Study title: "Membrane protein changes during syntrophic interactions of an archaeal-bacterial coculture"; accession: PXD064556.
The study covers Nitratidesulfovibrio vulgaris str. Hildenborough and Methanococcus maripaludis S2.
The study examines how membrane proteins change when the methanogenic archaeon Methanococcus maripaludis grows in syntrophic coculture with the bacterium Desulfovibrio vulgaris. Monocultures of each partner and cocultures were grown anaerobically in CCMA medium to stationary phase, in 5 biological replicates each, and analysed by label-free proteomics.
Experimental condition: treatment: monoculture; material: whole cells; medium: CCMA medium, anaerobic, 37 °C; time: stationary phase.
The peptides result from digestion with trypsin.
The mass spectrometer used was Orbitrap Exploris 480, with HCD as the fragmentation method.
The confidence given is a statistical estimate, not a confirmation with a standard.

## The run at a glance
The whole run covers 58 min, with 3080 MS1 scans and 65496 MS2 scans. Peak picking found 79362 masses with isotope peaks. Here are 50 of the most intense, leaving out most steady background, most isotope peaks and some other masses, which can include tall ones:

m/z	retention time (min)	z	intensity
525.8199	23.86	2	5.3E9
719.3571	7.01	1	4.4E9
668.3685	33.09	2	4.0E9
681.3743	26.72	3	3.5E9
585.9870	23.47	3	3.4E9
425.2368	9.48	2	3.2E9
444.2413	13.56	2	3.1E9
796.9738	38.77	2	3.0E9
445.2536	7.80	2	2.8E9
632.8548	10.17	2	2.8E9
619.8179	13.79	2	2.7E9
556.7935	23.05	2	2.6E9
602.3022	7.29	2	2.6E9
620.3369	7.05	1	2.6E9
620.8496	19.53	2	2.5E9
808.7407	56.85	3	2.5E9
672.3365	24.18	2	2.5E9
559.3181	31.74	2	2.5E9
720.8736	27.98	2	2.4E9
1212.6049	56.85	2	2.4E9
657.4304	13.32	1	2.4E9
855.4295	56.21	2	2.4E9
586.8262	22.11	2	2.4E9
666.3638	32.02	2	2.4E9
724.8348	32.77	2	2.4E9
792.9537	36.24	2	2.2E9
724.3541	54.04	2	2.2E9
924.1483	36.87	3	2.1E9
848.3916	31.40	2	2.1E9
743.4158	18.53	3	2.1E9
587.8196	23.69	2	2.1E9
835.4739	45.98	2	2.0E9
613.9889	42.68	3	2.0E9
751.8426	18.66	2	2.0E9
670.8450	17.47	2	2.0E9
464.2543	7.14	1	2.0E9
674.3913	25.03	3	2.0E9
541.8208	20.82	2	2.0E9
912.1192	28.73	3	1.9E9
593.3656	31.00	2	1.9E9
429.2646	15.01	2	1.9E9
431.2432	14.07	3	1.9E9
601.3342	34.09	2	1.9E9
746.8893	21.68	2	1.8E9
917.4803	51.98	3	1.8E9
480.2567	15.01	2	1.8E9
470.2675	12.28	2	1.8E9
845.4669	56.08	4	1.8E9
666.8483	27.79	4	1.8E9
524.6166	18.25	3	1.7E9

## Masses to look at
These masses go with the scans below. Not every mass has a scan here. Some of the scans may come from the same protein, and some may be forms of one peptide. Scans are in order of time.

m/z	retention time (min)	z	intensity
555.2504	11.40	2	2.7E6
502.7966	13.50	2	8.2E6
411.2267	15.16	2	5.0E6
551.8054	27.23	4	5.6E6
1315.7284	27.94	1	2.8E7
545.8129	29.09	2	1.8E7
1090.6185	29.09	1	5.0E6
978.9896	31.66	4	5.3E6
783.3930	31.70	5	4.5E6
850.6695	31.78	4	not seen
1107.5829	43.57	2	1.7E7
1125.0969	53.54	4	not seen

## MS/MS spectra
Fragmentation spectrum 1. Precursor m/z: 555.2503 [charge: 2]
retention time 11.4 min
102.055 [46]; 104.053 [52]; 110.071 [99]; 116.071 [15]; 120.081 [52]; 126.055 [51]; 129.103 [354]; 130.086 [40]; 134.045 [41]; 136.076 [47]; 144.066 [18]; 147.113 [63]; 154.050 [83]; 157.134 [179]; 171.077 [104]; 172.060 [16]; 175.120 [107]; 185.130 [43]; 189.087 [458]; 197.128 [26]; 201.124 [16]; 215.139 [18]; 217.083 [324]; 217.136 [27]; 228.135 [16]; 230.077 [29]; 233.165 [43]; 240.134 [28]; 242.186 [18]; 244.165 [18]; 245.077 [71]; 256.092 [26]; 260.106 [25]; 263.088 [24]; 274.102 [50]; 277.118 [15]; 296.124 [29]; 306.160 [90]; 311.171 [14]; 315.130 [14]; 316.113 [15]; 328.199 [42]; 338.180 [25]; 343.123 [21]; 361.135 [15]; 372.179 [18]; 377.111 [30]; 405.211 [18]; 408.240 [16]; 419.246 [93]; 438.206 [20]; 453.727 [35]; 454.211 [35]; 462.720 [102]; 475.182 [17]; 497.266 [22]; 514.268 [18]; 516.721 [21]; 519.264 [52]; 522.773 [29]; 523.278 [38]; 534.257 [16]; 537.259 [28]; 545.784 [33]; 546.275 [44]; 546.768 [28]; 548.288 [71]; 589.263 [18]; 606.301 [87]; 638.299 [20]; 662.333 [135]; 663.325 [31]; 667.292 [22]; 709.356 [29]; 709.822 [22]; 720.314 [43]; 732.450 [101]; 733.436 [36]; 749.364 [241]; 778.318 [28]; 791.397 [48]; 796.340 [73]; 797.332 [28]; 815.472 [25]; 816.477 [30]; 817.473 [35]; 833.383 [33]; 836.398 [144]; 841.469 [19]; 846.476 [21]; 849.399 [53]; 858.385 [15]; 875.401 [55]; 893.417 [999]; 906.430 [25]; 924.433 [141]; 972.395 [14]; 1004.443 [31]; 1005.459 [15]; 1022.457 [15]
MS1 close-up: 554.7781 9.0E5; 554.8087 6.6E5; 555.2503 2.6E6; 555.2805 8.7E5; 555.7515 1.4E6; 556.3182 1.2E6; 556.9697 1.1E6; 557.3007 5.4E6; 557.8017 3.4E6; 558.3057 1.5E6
Peak identities:
m/z 102.055: imm E
m/z 104.053: imm M
m/z 175.120: y1
m/z 189.087: a2
m/z 217.083: b2
m/z 256.092: b3-H2O
m/z 274.102: b3
m/z 306.160: y2
m/z 343.123: b4-H2O
m/z 361.135: b4
m/z 419.246: y3
m/z 438.206: y8-H2O++
m/z 548.288: y4
m/z 662.333: y5
m/z 749.364: y6
m/z 836.398: y7
m/z 875.401: y8-H2O
m/z 893.417: y8
m/z 1004.443: y9-H2O
m/z 1022.457: y9
Proposed sequence: SEGSSNEIMR (99%)

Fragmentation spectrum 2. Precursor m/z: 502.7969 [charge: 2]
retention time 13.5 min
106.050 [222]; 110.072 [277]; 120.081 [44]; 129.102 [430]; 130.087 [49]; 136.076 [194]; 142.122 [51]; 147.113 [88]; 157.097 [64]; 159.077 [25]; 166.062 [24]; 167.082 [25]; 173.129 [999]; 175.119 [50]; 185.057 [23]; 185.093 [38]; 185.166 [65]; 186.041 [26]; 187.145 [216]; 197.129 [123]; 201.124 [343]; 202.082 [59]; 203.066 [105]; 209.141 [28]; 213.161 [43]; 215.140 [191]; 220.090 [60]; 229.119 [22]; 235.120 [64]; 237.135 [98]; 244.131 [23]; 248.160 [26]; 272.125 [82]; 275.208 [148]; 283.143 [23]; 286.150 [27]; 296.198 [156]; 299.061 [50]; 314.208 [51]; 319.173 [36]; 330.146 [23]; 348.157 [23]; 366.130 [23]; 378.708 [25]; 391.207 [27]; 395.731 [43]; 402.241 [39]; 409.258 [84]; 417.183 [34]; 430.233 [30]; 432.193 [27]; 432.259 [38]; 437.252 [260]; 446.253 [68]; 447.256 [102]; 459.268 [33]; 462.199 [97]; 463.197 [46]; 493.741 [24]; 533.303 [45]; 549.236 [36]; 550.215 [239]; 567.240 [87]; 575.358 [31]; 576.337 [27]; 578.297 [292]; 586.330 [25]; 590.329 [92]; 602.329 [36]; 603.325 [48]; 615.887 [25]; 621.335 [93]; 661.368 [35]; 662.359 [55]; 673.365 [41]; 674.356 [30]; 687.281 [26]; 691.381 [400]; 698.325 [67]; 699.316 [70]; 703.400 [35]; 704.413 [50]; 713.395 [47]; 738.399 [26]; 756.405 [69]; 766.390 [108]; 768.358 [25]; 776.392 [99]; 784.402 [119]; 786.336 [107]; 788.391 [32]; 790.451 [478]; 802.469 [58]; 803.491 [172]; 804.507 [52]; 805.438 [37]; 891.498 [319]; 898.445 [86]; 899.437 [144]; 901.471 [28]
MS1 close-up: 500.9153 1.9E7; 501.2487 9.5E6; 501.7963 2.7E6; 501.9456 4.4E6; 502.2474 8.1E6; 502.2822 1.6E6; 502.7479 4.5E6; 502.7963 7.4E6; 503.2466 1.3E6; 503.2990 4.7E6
Peak identities:
m/z 129.102: y1-H2O
m/z 130.087: y1-NH3
m/z 147.113: y1
m/z 187.145: a2
m/z 197.129: b2-H2O
m/z 215.140: b2
m/z 275.208: y2
m/z 296.198: b3-H2O
m/z 314.208: b3
m/z 395.731: y7++
m/z 417.183: int(IMGD)
m/z 430.233: y4-NH3
m/z 432.193: int(MGDK)
m/z 437.252: y8-H2O++
m/z 446.253: y8++
m/z 447.256: y4
m/z 578.297: y5
m/z 673.365: y6-H2O
m/z 674.356: y6-NH3
m/z 691.381: y6
m/z 790.451: y7
m/z 891.498: y8
Proposed sequence: ITVIMGDKK (99%)

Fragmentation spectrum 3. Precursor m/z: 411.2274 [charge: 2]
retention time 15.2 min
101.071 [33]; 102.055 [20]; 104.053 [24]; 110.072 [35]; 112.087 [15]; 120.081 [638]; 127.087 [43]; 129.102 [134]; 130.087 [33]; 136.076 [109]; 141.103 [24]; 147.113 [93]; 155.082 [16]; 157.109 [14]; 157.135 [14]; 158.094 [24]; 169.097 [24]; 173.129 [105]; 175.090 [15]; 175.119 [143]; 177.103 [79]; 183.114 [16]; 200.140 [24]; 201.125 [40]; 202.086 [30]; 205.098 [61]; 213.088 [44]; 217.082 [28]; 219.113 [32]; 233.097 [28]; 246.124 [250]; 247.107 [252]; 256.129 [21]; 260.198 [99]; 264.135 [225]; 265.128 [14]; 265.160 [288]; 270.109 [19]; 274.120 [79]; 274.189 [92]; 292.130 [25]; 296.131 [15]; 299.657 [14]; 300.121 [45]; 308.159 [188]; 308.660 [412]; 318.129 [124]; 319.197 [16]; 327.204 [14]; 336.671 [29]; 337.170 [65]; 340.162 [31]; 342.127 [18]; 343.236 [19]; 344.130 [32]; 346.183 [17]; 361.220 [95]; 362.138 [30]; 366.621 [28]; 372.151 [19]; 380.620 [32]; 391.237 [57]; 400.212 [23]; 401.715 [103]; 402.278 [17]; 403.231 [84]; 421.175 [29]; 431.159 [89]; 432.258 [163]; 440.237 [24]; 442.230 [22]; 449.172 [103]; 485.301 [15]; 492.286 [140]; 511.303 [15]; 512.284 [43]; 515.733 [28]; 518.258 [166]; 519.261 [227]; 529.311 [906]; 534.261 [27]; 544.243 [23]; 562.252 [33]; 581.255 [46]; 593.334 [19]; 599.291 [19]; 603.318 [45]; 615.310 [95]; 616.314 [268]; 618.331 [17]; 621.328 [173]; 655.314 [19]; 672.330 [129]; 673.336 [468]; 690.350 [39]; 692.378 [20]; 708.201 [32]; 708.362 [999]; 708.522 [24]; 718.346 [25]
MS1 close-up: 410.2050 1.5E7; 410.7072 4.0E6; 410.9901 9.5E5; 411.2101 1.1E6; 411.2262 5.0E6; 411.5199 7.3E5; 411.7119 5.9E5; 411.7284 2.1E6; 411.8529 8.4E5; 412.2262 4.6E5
Peak identities:
m/z 102.055: imm E
m/z 104.053: imm M
m/z 129.102: y1-H2O
m/z 130.087: y1-NH3
m/z 147.113: y1
m/z 173.129: a2
m/z 183.114: b2-H2O
m/z 201.125: b2
m/z 260.198: y2
m/z 300.121: int(SET-H2O)
m/z 318.129: int(SET)
m/z 344.130: int(ETM-H2O)
m/z 346.183: int(TMI)
m/z 362.138: int(ETM)
m/z 391.237: y3
m/z 449.172: int(SETM)
m/z 492.286: y4
m/z 534.261: a5
m/z 544.243: b5-H2O
m/z 562.252: b5
m/z 603.318: y5-H2O
m/z 621.328: y5
m/z 690.350: y6-H2O
m/z 708.362: y6
Proposed sequence: ISETMIK (99%)
Another precursor seems to contribute: FGPDEVR [z=2] - y1 175.119, b2 205.098, y2 274.189, y3 403.231, y4 518.258, y5 615.310, y6 672.330

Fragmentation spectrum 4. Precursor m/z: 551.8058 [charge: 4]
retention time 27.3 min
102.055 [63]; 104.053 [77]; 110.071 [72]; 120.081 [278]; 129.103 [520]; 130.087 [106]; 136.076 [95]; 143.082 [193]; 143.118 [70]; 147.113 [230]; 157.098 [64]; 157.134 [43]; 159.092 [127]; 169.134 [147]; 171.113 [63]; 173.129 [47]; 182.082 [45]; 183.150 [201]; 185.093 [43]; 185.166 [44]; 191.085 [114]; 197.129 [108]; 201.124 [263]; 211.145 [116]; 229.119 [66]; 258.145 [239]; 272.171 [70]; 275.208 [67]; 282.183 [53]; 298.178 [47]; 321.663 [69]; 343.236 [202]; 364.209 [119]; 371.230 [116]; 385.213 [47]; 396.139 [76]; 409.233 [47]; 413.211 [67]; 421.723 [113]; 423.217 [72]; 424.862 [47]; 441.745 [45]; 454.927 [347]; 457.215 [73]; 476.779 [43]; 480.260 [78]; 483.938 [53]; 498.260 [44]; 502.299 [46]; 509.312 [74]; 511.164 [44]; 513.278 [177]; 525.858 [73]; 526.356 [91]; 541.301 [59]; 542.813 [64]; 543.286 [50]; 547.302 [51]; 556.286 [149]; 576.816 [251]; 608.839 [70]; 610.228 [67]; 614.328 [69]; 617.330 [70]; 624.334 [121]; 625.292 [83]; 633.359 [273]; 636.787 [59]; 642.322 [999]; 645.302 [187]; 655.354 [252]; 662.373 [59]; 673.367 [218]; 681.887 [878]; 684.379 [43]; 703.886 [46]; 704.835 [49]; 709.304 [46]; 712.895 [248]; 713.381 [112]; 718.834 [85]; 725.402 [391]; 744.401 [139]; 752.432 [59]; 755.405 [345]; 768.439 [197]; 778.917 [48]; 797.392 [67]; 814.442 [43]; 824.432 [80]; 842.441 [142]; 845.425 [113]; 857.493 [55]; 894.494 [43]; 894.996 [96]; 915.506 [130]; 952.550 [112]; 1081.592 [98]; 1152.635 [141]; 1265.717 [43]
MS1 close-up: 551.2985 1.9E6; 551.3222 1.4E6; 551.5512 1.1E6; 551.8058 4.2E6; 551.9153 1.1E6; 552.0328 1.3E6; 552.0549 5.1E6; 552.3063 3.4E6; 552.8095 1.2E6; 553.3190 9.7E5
Peak identities:
m/z 102.055: imm E
m/z 129.103: y1-H2O
m/z 130.087: y1-NH3
m/z 136.076: imm Y
m/z 147.113: y1
m/z 157.098: int(SP-CO)
m/z 173.129: int(IS-CO)
m/z 183.150: int(PL-CO)
m/z 185.093: int(SP)
m/z 201.124: int(IS)
m/z 211.145: int(PL)
m/z 229.119: int(LD)
m/z 275.208: y2
m/z 282.183: int(PLA)
m/z 298.178: int(ISP)
m/z 321.663: b5++
m/z 413.211: b7-NH3++
m/z 421.723: b7++
m/z 454.927: y12+++
m/z 476.779: y8++
m/z 483.938: y13+++
m/z 498.260: int(PLAES)
m/z 509.312: y4
m/z 513.278: b4
m/z 541.301: y9++
m/z 547.302: prec-H2O++++
m/z 576.816: y10++
m/z 614.328: a5
m/z 624.334: y5
m/z 625.292: b5-NH3
m/z 633.359: y11++
m/z 642.322: b5
m/z 673.367: y12-NH3++
m/z 681.887: y12++
m/z 725.402: y13++
m/z 752.432: y6
m/z 755.405: b6
m/z 814.442: a7
m/z 824.432: b7-H2O
m/z 842.441: b7
m/z 952.550: y8
m/z 1081.592: y9
m/z 1152.635: y10
m/z 1265.717: y11
Proposed sequence: QRLDEISPLAESLKDAYKK (99%)
Another precursor seems to contribute: NRADVVLFWGSNPMHAHPR [z=4] - y2 272.171, y3 409.233, b4 457.215, b5 556.286, y5 617.330, b6 655.354, b7 768.439, y7 845.425, b8 915.506

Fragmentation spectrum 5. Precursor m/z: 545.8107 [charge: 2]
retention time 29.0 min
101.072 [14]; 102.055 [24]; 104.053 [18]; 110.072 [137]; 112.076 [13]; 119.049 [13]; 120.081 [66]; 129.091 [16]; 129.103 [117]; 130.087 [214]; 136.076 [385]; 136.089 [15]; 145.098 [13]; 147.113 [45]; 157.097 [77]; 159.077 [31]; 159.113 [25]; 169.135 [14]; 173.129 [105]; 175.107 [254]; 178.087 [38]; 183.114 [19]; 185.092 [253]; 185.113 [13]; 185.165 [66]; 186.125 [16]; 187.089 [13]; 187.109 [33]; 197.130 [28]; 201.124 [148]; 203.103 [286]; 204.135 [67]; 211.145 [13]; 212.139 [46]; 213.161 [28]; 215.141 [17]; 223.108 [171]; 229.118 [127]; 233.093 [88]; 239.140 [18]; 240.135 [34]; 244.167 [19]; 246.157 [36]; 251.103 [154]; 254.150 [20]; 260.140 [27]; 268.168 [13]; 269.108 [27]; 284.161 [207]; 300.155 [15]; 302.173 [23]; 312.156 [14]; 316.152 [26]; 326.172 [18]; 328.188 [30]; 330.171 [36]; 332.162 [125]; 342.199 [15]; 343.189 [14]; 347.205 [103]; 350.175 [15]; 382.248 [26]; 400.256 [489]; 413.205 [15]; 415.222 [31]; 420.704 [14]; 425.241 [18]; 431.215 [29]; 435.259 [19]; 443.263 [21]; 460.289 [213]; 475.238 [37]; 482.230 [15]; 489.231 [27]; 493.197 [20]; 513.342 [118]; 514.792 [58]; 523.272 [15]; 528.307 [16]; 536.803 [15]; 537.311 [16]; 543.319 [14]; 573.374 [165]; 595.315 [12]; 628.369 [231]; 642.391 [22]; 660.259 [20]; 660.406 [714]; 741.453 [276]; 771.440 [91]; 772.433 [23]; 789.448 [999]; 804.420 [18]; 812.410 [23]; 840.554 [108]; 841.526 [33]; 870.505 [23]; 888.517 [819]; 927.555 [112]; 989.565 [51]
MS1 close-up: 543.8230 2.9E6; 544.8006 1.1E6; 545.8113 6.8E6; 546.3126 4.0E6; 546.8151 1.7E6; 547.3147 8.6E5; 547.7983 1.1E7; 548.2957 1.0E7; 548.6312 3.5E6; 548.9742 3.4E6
Peak identities:
m/z 102.055: imm E
m/z 173.129: int(TV-CO)
m/z 175.107: a2
m/z 183.114: int(TV-H2O)
m/z 185.092: b2-H2O
m/z 197.130: int(LT-H2O)
m/z 201.124: int(TV)
m/z 203.103: b2
m/z 215.141: int(LT)
m/z 229.118: int(VE)
m/z 246.157: y2
m/z 284.161: b3-H2O
m/z 302.173: b3
m/z 316.152: int(VES)
m/z 347.205: y3
m/z 413.205: b4-H2O
m/z 431.215: b4
m/z 443.263: y4-NH3
m/z 460.289: y4
m/z 536.803: prec-H2O++
m/z 573.374: y5
m/z 642.391: y6-H2O
m/z 660.406: y6
m/z 771.440: y7-H2O
m/z 789.448: y7
m/z 870.505: y8-H2O
m/z 888.517: y8
m/z 989.565: y9
Proposed sequence: TTVESLLTAR (99%)

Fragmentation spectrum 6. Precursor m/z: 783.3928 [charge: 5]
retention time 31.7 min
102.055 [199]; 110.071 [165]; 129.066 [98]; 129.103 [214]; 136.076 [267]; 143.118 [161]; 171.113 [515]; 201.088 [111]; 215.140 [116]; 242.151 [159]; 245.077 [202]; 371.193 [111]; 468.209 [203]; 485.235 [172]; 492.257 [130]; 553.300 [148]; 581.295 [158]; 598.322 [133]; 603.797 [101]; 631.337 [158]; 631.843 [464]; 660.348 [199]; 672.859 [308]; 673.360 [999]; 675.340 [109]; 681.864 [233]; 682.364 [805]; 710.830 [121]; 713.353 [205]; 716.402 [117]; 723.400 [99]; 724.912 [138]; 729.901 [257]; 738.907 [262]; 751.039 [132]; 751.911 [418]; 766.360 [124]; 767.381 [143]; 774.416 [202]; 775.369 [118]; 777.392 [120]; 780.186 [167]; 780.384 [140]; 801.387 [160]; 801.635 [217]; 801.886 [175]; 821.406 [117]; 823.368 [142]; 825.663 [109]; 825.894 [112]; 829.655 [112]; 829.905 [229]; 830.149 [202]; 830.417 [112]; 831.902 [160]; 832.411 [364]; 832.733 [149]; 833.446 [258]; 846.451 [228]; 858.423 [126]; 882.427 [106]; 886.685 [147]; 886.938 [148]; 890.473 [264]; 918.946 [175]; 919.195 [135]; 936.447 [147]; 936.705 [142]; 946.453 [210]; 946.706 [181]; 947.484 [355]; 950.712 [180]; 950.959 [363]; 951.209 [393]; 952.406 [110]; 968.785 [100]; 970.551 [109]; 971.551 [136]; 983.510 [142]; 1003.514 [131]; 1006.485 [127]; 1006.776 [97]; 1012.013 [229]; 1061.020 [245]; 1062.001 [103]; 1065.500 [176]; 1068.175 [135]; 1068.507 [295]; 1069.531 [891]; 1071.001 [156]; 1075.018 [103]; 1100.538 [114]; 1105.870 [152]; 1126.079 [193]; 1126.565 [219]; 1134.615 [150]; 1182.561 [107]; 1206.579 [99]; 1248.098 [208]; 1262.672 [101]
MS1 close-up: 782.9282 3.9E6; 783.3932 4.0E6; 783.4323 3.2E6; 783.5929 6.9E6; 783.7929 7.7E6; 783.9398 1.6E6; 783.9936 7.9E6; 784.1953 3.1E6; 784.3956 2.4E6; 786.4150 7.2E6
Peak identities:
m/z 102.055: imm E
m/z 110.071: imm H
m/z 129.103: y1-H2O
m/z 136.076: imm Y
m/z 143.118: a2
m/z 171.113: b2
m/z 242.151: b3
m/z 371.193: b4
m/z 468.209: b5-NH3
m/z 485.235: b5
m/z 492.257: y8++
m/z 581.295: b6-NH3
m/z 598.322: b6
m/z 603.797: b12++
m/z 713.353: y18+++
m/z 723.400: y12++
m/z 751.039: y19+++
m/z 751.911: y13++
m/z 767.381: b15++
m/z 831.902: b16++
m/z 832.411: y21+++
m/z 833.446: y14++
m/z 846.451: y7
m/z 890.473: y15++
m/z 947.484: y16++
m/z 983.510: y8
m/z 1003.514: y17-NH3++
m/z 1012.013: y17++
m/z 1061.020: y18-NH3++
m/z 1068.175: y28+++
m/z 1068.507: y28+++ isotope
m/z 1069.531: y18++
m/z 1105.870: y29+++
m/z 1126.079: y19++
m/z 1206.579: b12
m/z 1248.098: y21++
Proposed sequence: IGAENLIGEHGDLVDEIDENNYGHVIIHGEKWQAK (99%)

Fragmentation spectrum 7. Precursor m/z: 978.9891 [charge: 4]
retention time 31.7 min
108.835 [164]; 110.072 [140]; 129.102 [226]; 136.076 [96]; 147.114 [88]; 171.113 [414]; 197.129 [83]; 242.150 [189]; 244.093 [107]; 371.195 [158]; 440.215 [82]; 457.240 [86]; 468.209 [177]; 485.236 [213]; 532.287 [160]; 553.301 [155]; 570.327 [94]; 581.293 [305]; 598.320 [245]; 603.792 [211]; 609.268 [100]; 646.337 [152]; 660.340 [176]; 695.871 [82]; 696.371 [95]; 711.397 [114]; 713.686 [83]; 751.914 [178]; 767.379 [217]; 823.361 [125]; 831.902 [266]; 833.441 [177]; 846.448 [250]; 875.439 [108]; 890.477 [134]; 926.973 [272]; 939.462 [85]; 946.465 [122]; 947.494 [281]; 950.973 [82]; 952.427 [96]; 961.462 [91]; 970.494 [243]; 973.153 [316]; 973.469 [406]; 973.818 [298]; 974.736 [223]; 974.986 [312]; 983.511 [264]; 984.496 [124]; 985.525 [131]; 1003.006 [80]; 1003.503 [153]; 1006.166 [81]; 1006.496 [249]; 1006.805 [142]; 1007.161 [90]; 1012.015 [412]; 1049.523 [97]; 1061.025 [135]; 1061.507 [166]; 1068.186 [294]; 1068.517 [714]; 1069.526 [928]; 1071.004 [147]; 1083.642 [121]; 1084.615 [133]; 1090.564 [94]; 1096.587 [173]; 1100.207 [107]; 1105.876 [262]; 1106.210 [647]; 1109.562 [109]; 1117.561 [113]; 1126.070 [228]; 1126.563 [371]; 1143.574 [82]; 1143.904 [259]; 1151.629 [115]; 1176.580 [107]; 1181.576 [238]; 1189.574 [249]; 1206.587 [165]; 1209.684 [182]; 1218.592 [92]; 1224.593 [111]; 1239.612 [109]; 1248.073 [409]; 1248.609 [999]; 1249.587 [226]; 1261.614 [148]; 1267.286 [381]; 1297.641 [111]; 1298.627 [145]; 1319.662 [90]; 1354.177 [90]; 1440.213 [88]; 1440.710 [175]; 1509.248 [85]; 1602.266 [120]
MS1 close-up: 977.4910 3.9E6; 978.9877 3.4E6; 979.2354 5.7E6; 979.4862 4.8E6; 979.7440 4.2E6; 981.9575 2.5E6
Same neutral mass as scan 6, in a different charge state and at about the same time. Shared peaks include that scan's y14++, y15++, y16++, y17++, y18++, y19++, y28+++ and y29+++.
Peak identities:
m/z 110.072: imm H
m/z 129.102: y1-H2O
m/z 136.076: imm Y
m/z 147.114: y1
m/z 171.113: b2
m/z 242.150: b3
m/z 244.093: int(EN)
m/z 371.195: b4
m/z 457.240: a5
m/z 468.209: b5-NH3
m/z 485.236: b5
m/z 532.287: y4
m/z 570.327: a6
m/z 581.293: b6-NH3
m/z 598.320: b6
m/z 603.792: b12++
m/z 660.340: b13++
m/z 711.397: b7
m/z 751.914: y13++
m/z 767.379: b15++
m/z 831.902: b16++
m/z 833.441: y14++
m/z 846.448: y7
m/z 890.477: y15++
m/z 947.494: y16++
m/z 974.736: prec-NH3++++
m/z 974.986: prec-NH3++++ isotope
m/z 983.511: y8
m/z 1003.006: y17-H2O++
m/z 1003.503: y17-NH3++
m/z 1006.166: y26+++
m/z 1006.496: y26+++ isotope
m/z 1012.015: y17++
m/z 1061.025: y18-NH3++
m/z 1068.186: y28+++
m/z 1068.517: y28+++ isotope
m/z 1069.526: y18++
m/z 1096.587: y9
m/z 1105.876: y29+++
m/z 1106.210: y29+++ isotope
m/z 1117.561: y19-NH3++
m/z 1126.070: y19++
m/z 1126.563: y19++ isotope
m/z 1143.574: y30+++
m/z 1143.904: y30+++ isotope
m/z 1181.576: y31+++
m/z 1206.587: b12
m/z 1209.684: y10
m/z 1224.593: y32+++
m/z 1239.612: y21-NH3++
m/z 1267.286: y34+++
m/z 1297.641: y22++
m/z 1319.662: b13
m/z 1354.177: y23++
m/z 1440.213: y25++
m/z 1440.710: y25++ isotope
Proposed sequence: IGAENLIGEHGDLVDEIDENNYGHVIIHGEKWQAK (99%)

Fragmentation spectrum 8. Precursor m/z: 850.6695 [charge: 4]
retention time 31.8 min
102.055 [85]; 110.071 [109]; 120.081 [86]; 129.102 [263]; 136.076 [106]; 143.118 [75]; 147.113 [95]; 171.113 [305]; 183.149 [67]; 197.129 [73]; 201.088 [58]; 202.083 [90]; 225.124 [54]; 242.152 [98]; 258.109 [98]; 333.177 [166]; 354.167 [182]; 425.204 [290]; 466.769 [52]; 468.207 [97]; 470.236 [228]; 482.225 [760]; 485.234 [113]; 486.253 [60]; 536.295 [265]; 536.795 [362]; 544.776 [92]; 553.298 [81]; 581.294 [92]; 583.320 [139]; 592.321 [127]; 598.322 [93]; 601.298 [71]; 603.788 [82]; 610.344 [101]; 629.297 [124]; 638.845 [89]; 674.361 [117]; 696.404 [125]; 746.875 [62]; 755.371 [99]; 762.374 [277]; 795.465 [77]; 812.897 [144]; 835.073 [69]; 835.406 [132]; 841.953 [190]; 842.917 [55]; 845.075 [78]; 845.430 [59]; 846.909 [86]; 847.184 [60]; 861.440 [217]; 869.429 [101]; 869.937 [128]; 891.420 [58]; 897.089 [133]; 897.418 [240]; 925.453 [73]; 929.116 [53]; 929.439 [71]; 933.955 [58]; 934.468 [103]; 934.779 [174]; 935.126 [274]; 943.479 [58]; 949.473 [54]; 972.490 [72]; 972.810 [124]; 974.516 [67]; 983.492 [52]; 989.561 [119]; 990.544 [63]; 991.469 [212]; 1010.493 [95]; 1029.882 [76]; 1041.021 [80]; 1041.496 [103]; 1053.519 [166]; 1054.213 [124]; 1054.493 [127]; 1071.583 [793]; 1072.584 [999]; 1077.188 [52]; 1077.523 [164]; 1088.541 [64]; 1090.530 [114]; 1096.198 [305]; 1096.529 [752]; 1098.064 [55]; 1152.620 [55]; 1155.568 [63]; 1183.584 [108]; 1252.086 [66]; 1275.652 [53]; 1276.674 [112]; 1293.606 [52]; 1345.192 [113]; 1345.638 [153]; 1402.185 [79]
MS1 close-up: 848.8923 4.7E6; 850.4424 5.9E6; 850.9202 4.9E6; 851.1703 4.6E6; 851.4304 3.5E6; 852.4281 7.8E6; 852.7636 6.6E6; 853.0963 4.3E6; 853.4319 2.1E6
Compared with scan 7, this peptide measures about 513.28 Da lighter. Recurring here: scan 7's b2, b3, b5, b6, b12++ and y1. Moved by the same mass, divided by the ion's charge: that scan's y7 to 333.177 (y3 here), y8 to 470.236 (y4 here), y9 to 583.320 (y5 here), y10 to 696.404 (y6 here), y17++ to 755.371 (y13++ here).
Peak identities:
m/z 102.055: imm E
m/z 110.071: imm H
m/z 129.102: y1-H2O
m/z 136.076: imm Y
m/z 143.118: a2
m/z 147.113: y1
m/z 171.113: b2
m/z 242.152: b3
m/z 258.109: int(GAE)
m/z 333.177: y3
m/z 466.769: y8++
m/z 468.207: b5-NH3
m/z 470.236: y4
m/z 485.234: b5
m/z 581.294: b6-NH3
m/z 583.320: y5
m/z 598.322: b6
m/z 603.788: b12++
m/z 696.404: y6
m/z 746.875: y13-NH3++
m/z 755.371: y13++
m/z 795.465: y7
m/z 812.897: y14++
m/z 835.073: y22+++
m/z 835.406: y22+++ isotope
m/z 869.429: y15++
m/z 869.937: y15++ isotope
m/z 897.089: y24+++
m/z 897.418: y24+++ isotope
m/z 925.453: y16-NH3++
m/z 933.955: y16++
m/z 934.779: y25+++
m/z 972.490: y26+++
m/z 989.561: y9
m/z 991.469: y17++
m/z 1010.493: b19++
m/z 1041.021: y18++
m/z 1053.519: y28+++
m/z 1077.188: y29+++
m/z 1077.523: y29+++ isotope
m/z 1088.541: y19-H2O++
m/z 1096.198: y30+++
m/z 1096.529: y30+++ isotope
m/z 1152.620: y10
m/z 1183.584: y21++
m/z 1252.086: y22++
Proposed sequence: IGAENLIGEHGDLVDEIDENNYGHVIIHGEK (99%)

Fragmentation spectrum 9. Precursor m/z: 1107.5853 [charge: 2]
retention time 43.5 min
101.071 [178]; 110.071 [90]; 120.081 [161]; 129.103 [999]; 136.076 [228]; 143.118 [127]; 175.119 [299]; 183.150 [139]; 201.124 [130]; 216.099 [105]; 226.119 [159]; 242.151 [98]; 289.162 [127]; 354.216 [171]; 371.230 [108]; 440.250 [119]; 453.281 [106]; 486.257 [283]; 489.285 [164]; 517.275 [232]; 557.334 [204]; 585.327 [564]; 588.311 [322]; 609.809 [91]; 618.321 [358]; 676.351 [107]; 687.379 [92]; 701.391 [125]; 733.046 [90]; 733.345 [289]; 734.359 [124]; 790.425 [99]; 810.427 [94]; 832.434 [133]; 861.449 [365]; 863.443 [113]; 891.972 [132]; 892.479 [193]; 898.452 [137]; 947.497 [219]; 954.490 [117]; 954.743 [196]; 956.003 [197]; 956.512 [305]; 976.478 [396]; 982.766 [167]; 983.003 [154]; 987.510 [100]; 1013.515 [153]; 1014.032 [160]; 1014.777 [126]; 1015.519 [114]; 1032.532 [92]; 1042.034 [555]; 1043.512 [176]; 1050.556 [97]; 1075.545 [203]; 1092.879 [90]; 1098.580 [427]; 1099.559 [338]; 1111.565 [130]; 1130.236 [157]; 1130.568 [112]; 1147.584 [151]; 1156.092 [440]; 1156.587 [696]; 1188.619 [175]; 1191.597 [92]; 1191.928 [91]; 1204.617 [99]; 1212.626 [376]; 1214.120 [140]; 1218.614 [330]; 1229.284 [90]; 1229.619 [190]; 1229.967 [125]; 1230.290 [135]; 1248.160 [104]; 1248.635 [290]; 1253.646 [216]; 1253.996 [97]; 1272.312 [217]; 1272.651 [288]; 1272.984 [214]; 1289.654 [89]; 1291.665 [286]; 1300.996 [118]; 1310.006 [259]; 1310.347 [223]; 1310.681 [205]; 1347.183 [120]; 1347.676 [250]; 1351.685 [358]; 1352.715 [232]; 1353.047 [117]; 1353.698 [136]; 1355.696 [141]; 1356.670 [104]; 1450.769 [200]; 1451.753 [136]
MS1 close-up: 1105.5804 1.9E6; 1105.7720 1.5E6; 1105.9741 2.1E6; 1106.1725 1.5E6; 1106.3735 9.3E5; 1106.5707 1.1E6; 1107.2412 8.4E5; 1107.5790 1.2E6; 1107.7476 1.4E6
Peak identities: no ion series assigned
Proposed sequence: unidentified

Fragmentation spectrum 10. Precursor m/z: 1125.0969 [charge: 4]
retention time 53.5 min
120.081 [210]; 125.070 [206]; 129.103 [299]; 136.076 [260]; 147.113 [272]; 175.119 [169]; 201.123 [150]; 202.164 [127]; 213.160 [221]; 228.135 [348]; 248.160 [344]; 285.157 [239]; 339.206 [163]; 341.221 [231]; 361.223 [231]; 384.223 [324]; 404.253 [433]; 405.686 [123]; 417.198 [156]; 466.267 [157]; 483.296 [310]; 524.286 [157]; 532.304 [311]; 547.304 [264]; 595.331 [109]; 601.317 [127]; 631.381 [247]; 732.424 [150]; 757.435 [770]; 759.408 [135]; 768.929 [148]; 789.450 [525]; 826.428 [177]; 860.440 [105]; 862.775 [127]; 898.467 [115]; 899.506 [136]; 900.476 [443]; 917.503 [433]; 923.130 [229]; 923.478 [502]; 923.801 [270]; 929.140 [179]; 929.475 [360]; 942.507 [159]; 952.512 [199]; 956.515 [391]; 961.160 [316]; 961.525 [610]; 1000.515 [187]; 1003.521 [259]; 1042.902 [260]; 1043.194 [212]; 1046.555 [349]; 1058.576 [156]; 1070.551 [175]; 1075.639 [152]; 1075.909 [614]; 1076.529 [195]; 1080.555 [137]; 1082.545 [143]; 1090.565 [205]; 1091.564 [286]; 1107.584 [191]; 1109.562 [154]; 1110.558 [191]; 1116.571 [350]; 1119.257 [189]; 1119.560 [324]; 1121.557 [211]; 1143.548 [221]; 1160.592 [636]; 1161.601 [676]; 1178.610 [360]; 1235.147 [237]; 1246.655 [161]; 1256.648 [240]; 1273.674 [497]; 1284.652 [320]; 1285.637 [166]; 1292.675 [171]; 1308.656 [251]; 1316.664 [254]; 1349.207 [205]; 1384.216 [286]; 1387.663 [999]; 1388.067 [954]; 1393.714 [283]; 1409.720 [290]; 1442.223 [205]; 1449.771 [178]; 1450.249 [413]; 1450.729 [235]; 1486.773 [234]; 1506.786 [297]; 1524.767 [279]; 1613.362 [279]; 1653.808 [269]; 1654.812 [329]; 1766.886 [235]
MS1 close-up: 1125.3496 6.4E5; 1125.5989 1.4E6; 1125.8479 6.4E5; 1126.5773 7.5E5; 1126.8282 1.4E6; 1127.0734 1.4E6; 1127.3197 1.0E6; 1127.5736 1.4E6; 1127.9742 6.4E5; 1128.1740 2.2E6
Peak identities:
m/z 120.081: imm F
m/z 129.103: y1-H2O
m/z 147.113: y1
m/z 248.160: y2
m/z 285.157: int(VQG)
m/z 341.221: int(ILN)
m/z 384.223: int(VQGV)
m/z 404.253: y4
m/z 417.198: b4
m/z 532.304: y5
m/z 631.381: y6
m/z 732.424: y7
m/z 768.929: b13++
m/z 789.450: y8
m/z 826.428: b14++
m/z 899.506: y9-H2O
m/z 900.476: y9-NH3
m/z 917.503: y9
m/z 929.140: b24+++
m/z 929.475: b24+++ isotope
m/z 956.515: b16++
m/z 1046.555: y10
m/z 1143.548: y11-NH3
m/z 1160.592: y11
m/z 1161.601: y11 isotope
m/z 1178.610: b20++
m/z 1235.147: b21++
m/z 1256.648: y12-NH3
m/z 1273.674: y12
m/z 1284.652: y24-H2O++
m/z 1292.675: b22++
m/z 1384.216: b24-H2O++
m/z 1449.771: b25++
m/z 1486.773: y14
Proposed sequence: SSEIVKDKNKFLFDFISDEIIDNSILNVLNEQGTVQGVTK (99%)

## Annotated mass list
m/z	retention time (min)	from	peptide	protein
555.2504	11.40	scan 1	SEGSSNEIMR	HD phosphohydrolase family member (Q6M0U4)
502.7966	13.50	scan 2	ITVIMGDKK	HD phosphohydrolase family member (Q6M0U4)
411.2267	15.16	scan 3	ISETMIK	HD phosphohydrolase family member (Q6M0U4)
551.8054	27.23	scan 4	QRLDEISPLAESLKDAYKK	HD phosphohydrolase family member (Q6M0U4)
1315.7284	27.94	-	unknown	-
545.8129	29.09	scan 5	TTVESLLTAR	HD phosphohydrolase family member (Q6M0U4)
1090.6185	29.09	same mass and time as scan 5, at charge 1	TTVESLLTAR	HD phosphohydrolase family member (Q6M0U4)
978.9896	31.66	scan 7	IGAENLIGEHGDLVDEIDENNYGHVIIHGEKWQAK	NfeD-like C-terminal domain-containing protein (Q6LYF6)
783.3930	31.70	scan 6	IGAENLIGEHGDLVDEIDENNYGHVIIHGEKWQAK	NfeD-like C-terminal domain-containing protein (Q6LYF6)
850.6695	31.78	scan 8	IGAENLIGEHGDLVDEIDENNYGHVIIHGEK	NfeD-like C-terminal domain-containing protein (Q6LYF6)
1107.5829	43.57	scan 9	unknown	-
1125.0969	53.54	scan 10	SSEIVKDKNKFLFDFISDEIIDNSILNVLNEQGTVQGVTK	HD phosphohydrolase family member (Q6M0U4)

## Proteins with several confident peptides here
- Scans 1, 2, 3, 4, 5 and 10: 6 peptides of HD phosphohydrolase family member (MMP0174, Q6M0U4). These scans cover residues 191-200, 215-221, 253-262, 327-354 and 370-409 of its 458 residues.
- Scans 6, 7 and 8: 2 peptides of NfeD-like C-terminal domain-containing protein (MMP1035, Q6LYF6). These scans cover residues 75-109 of its 137 residues.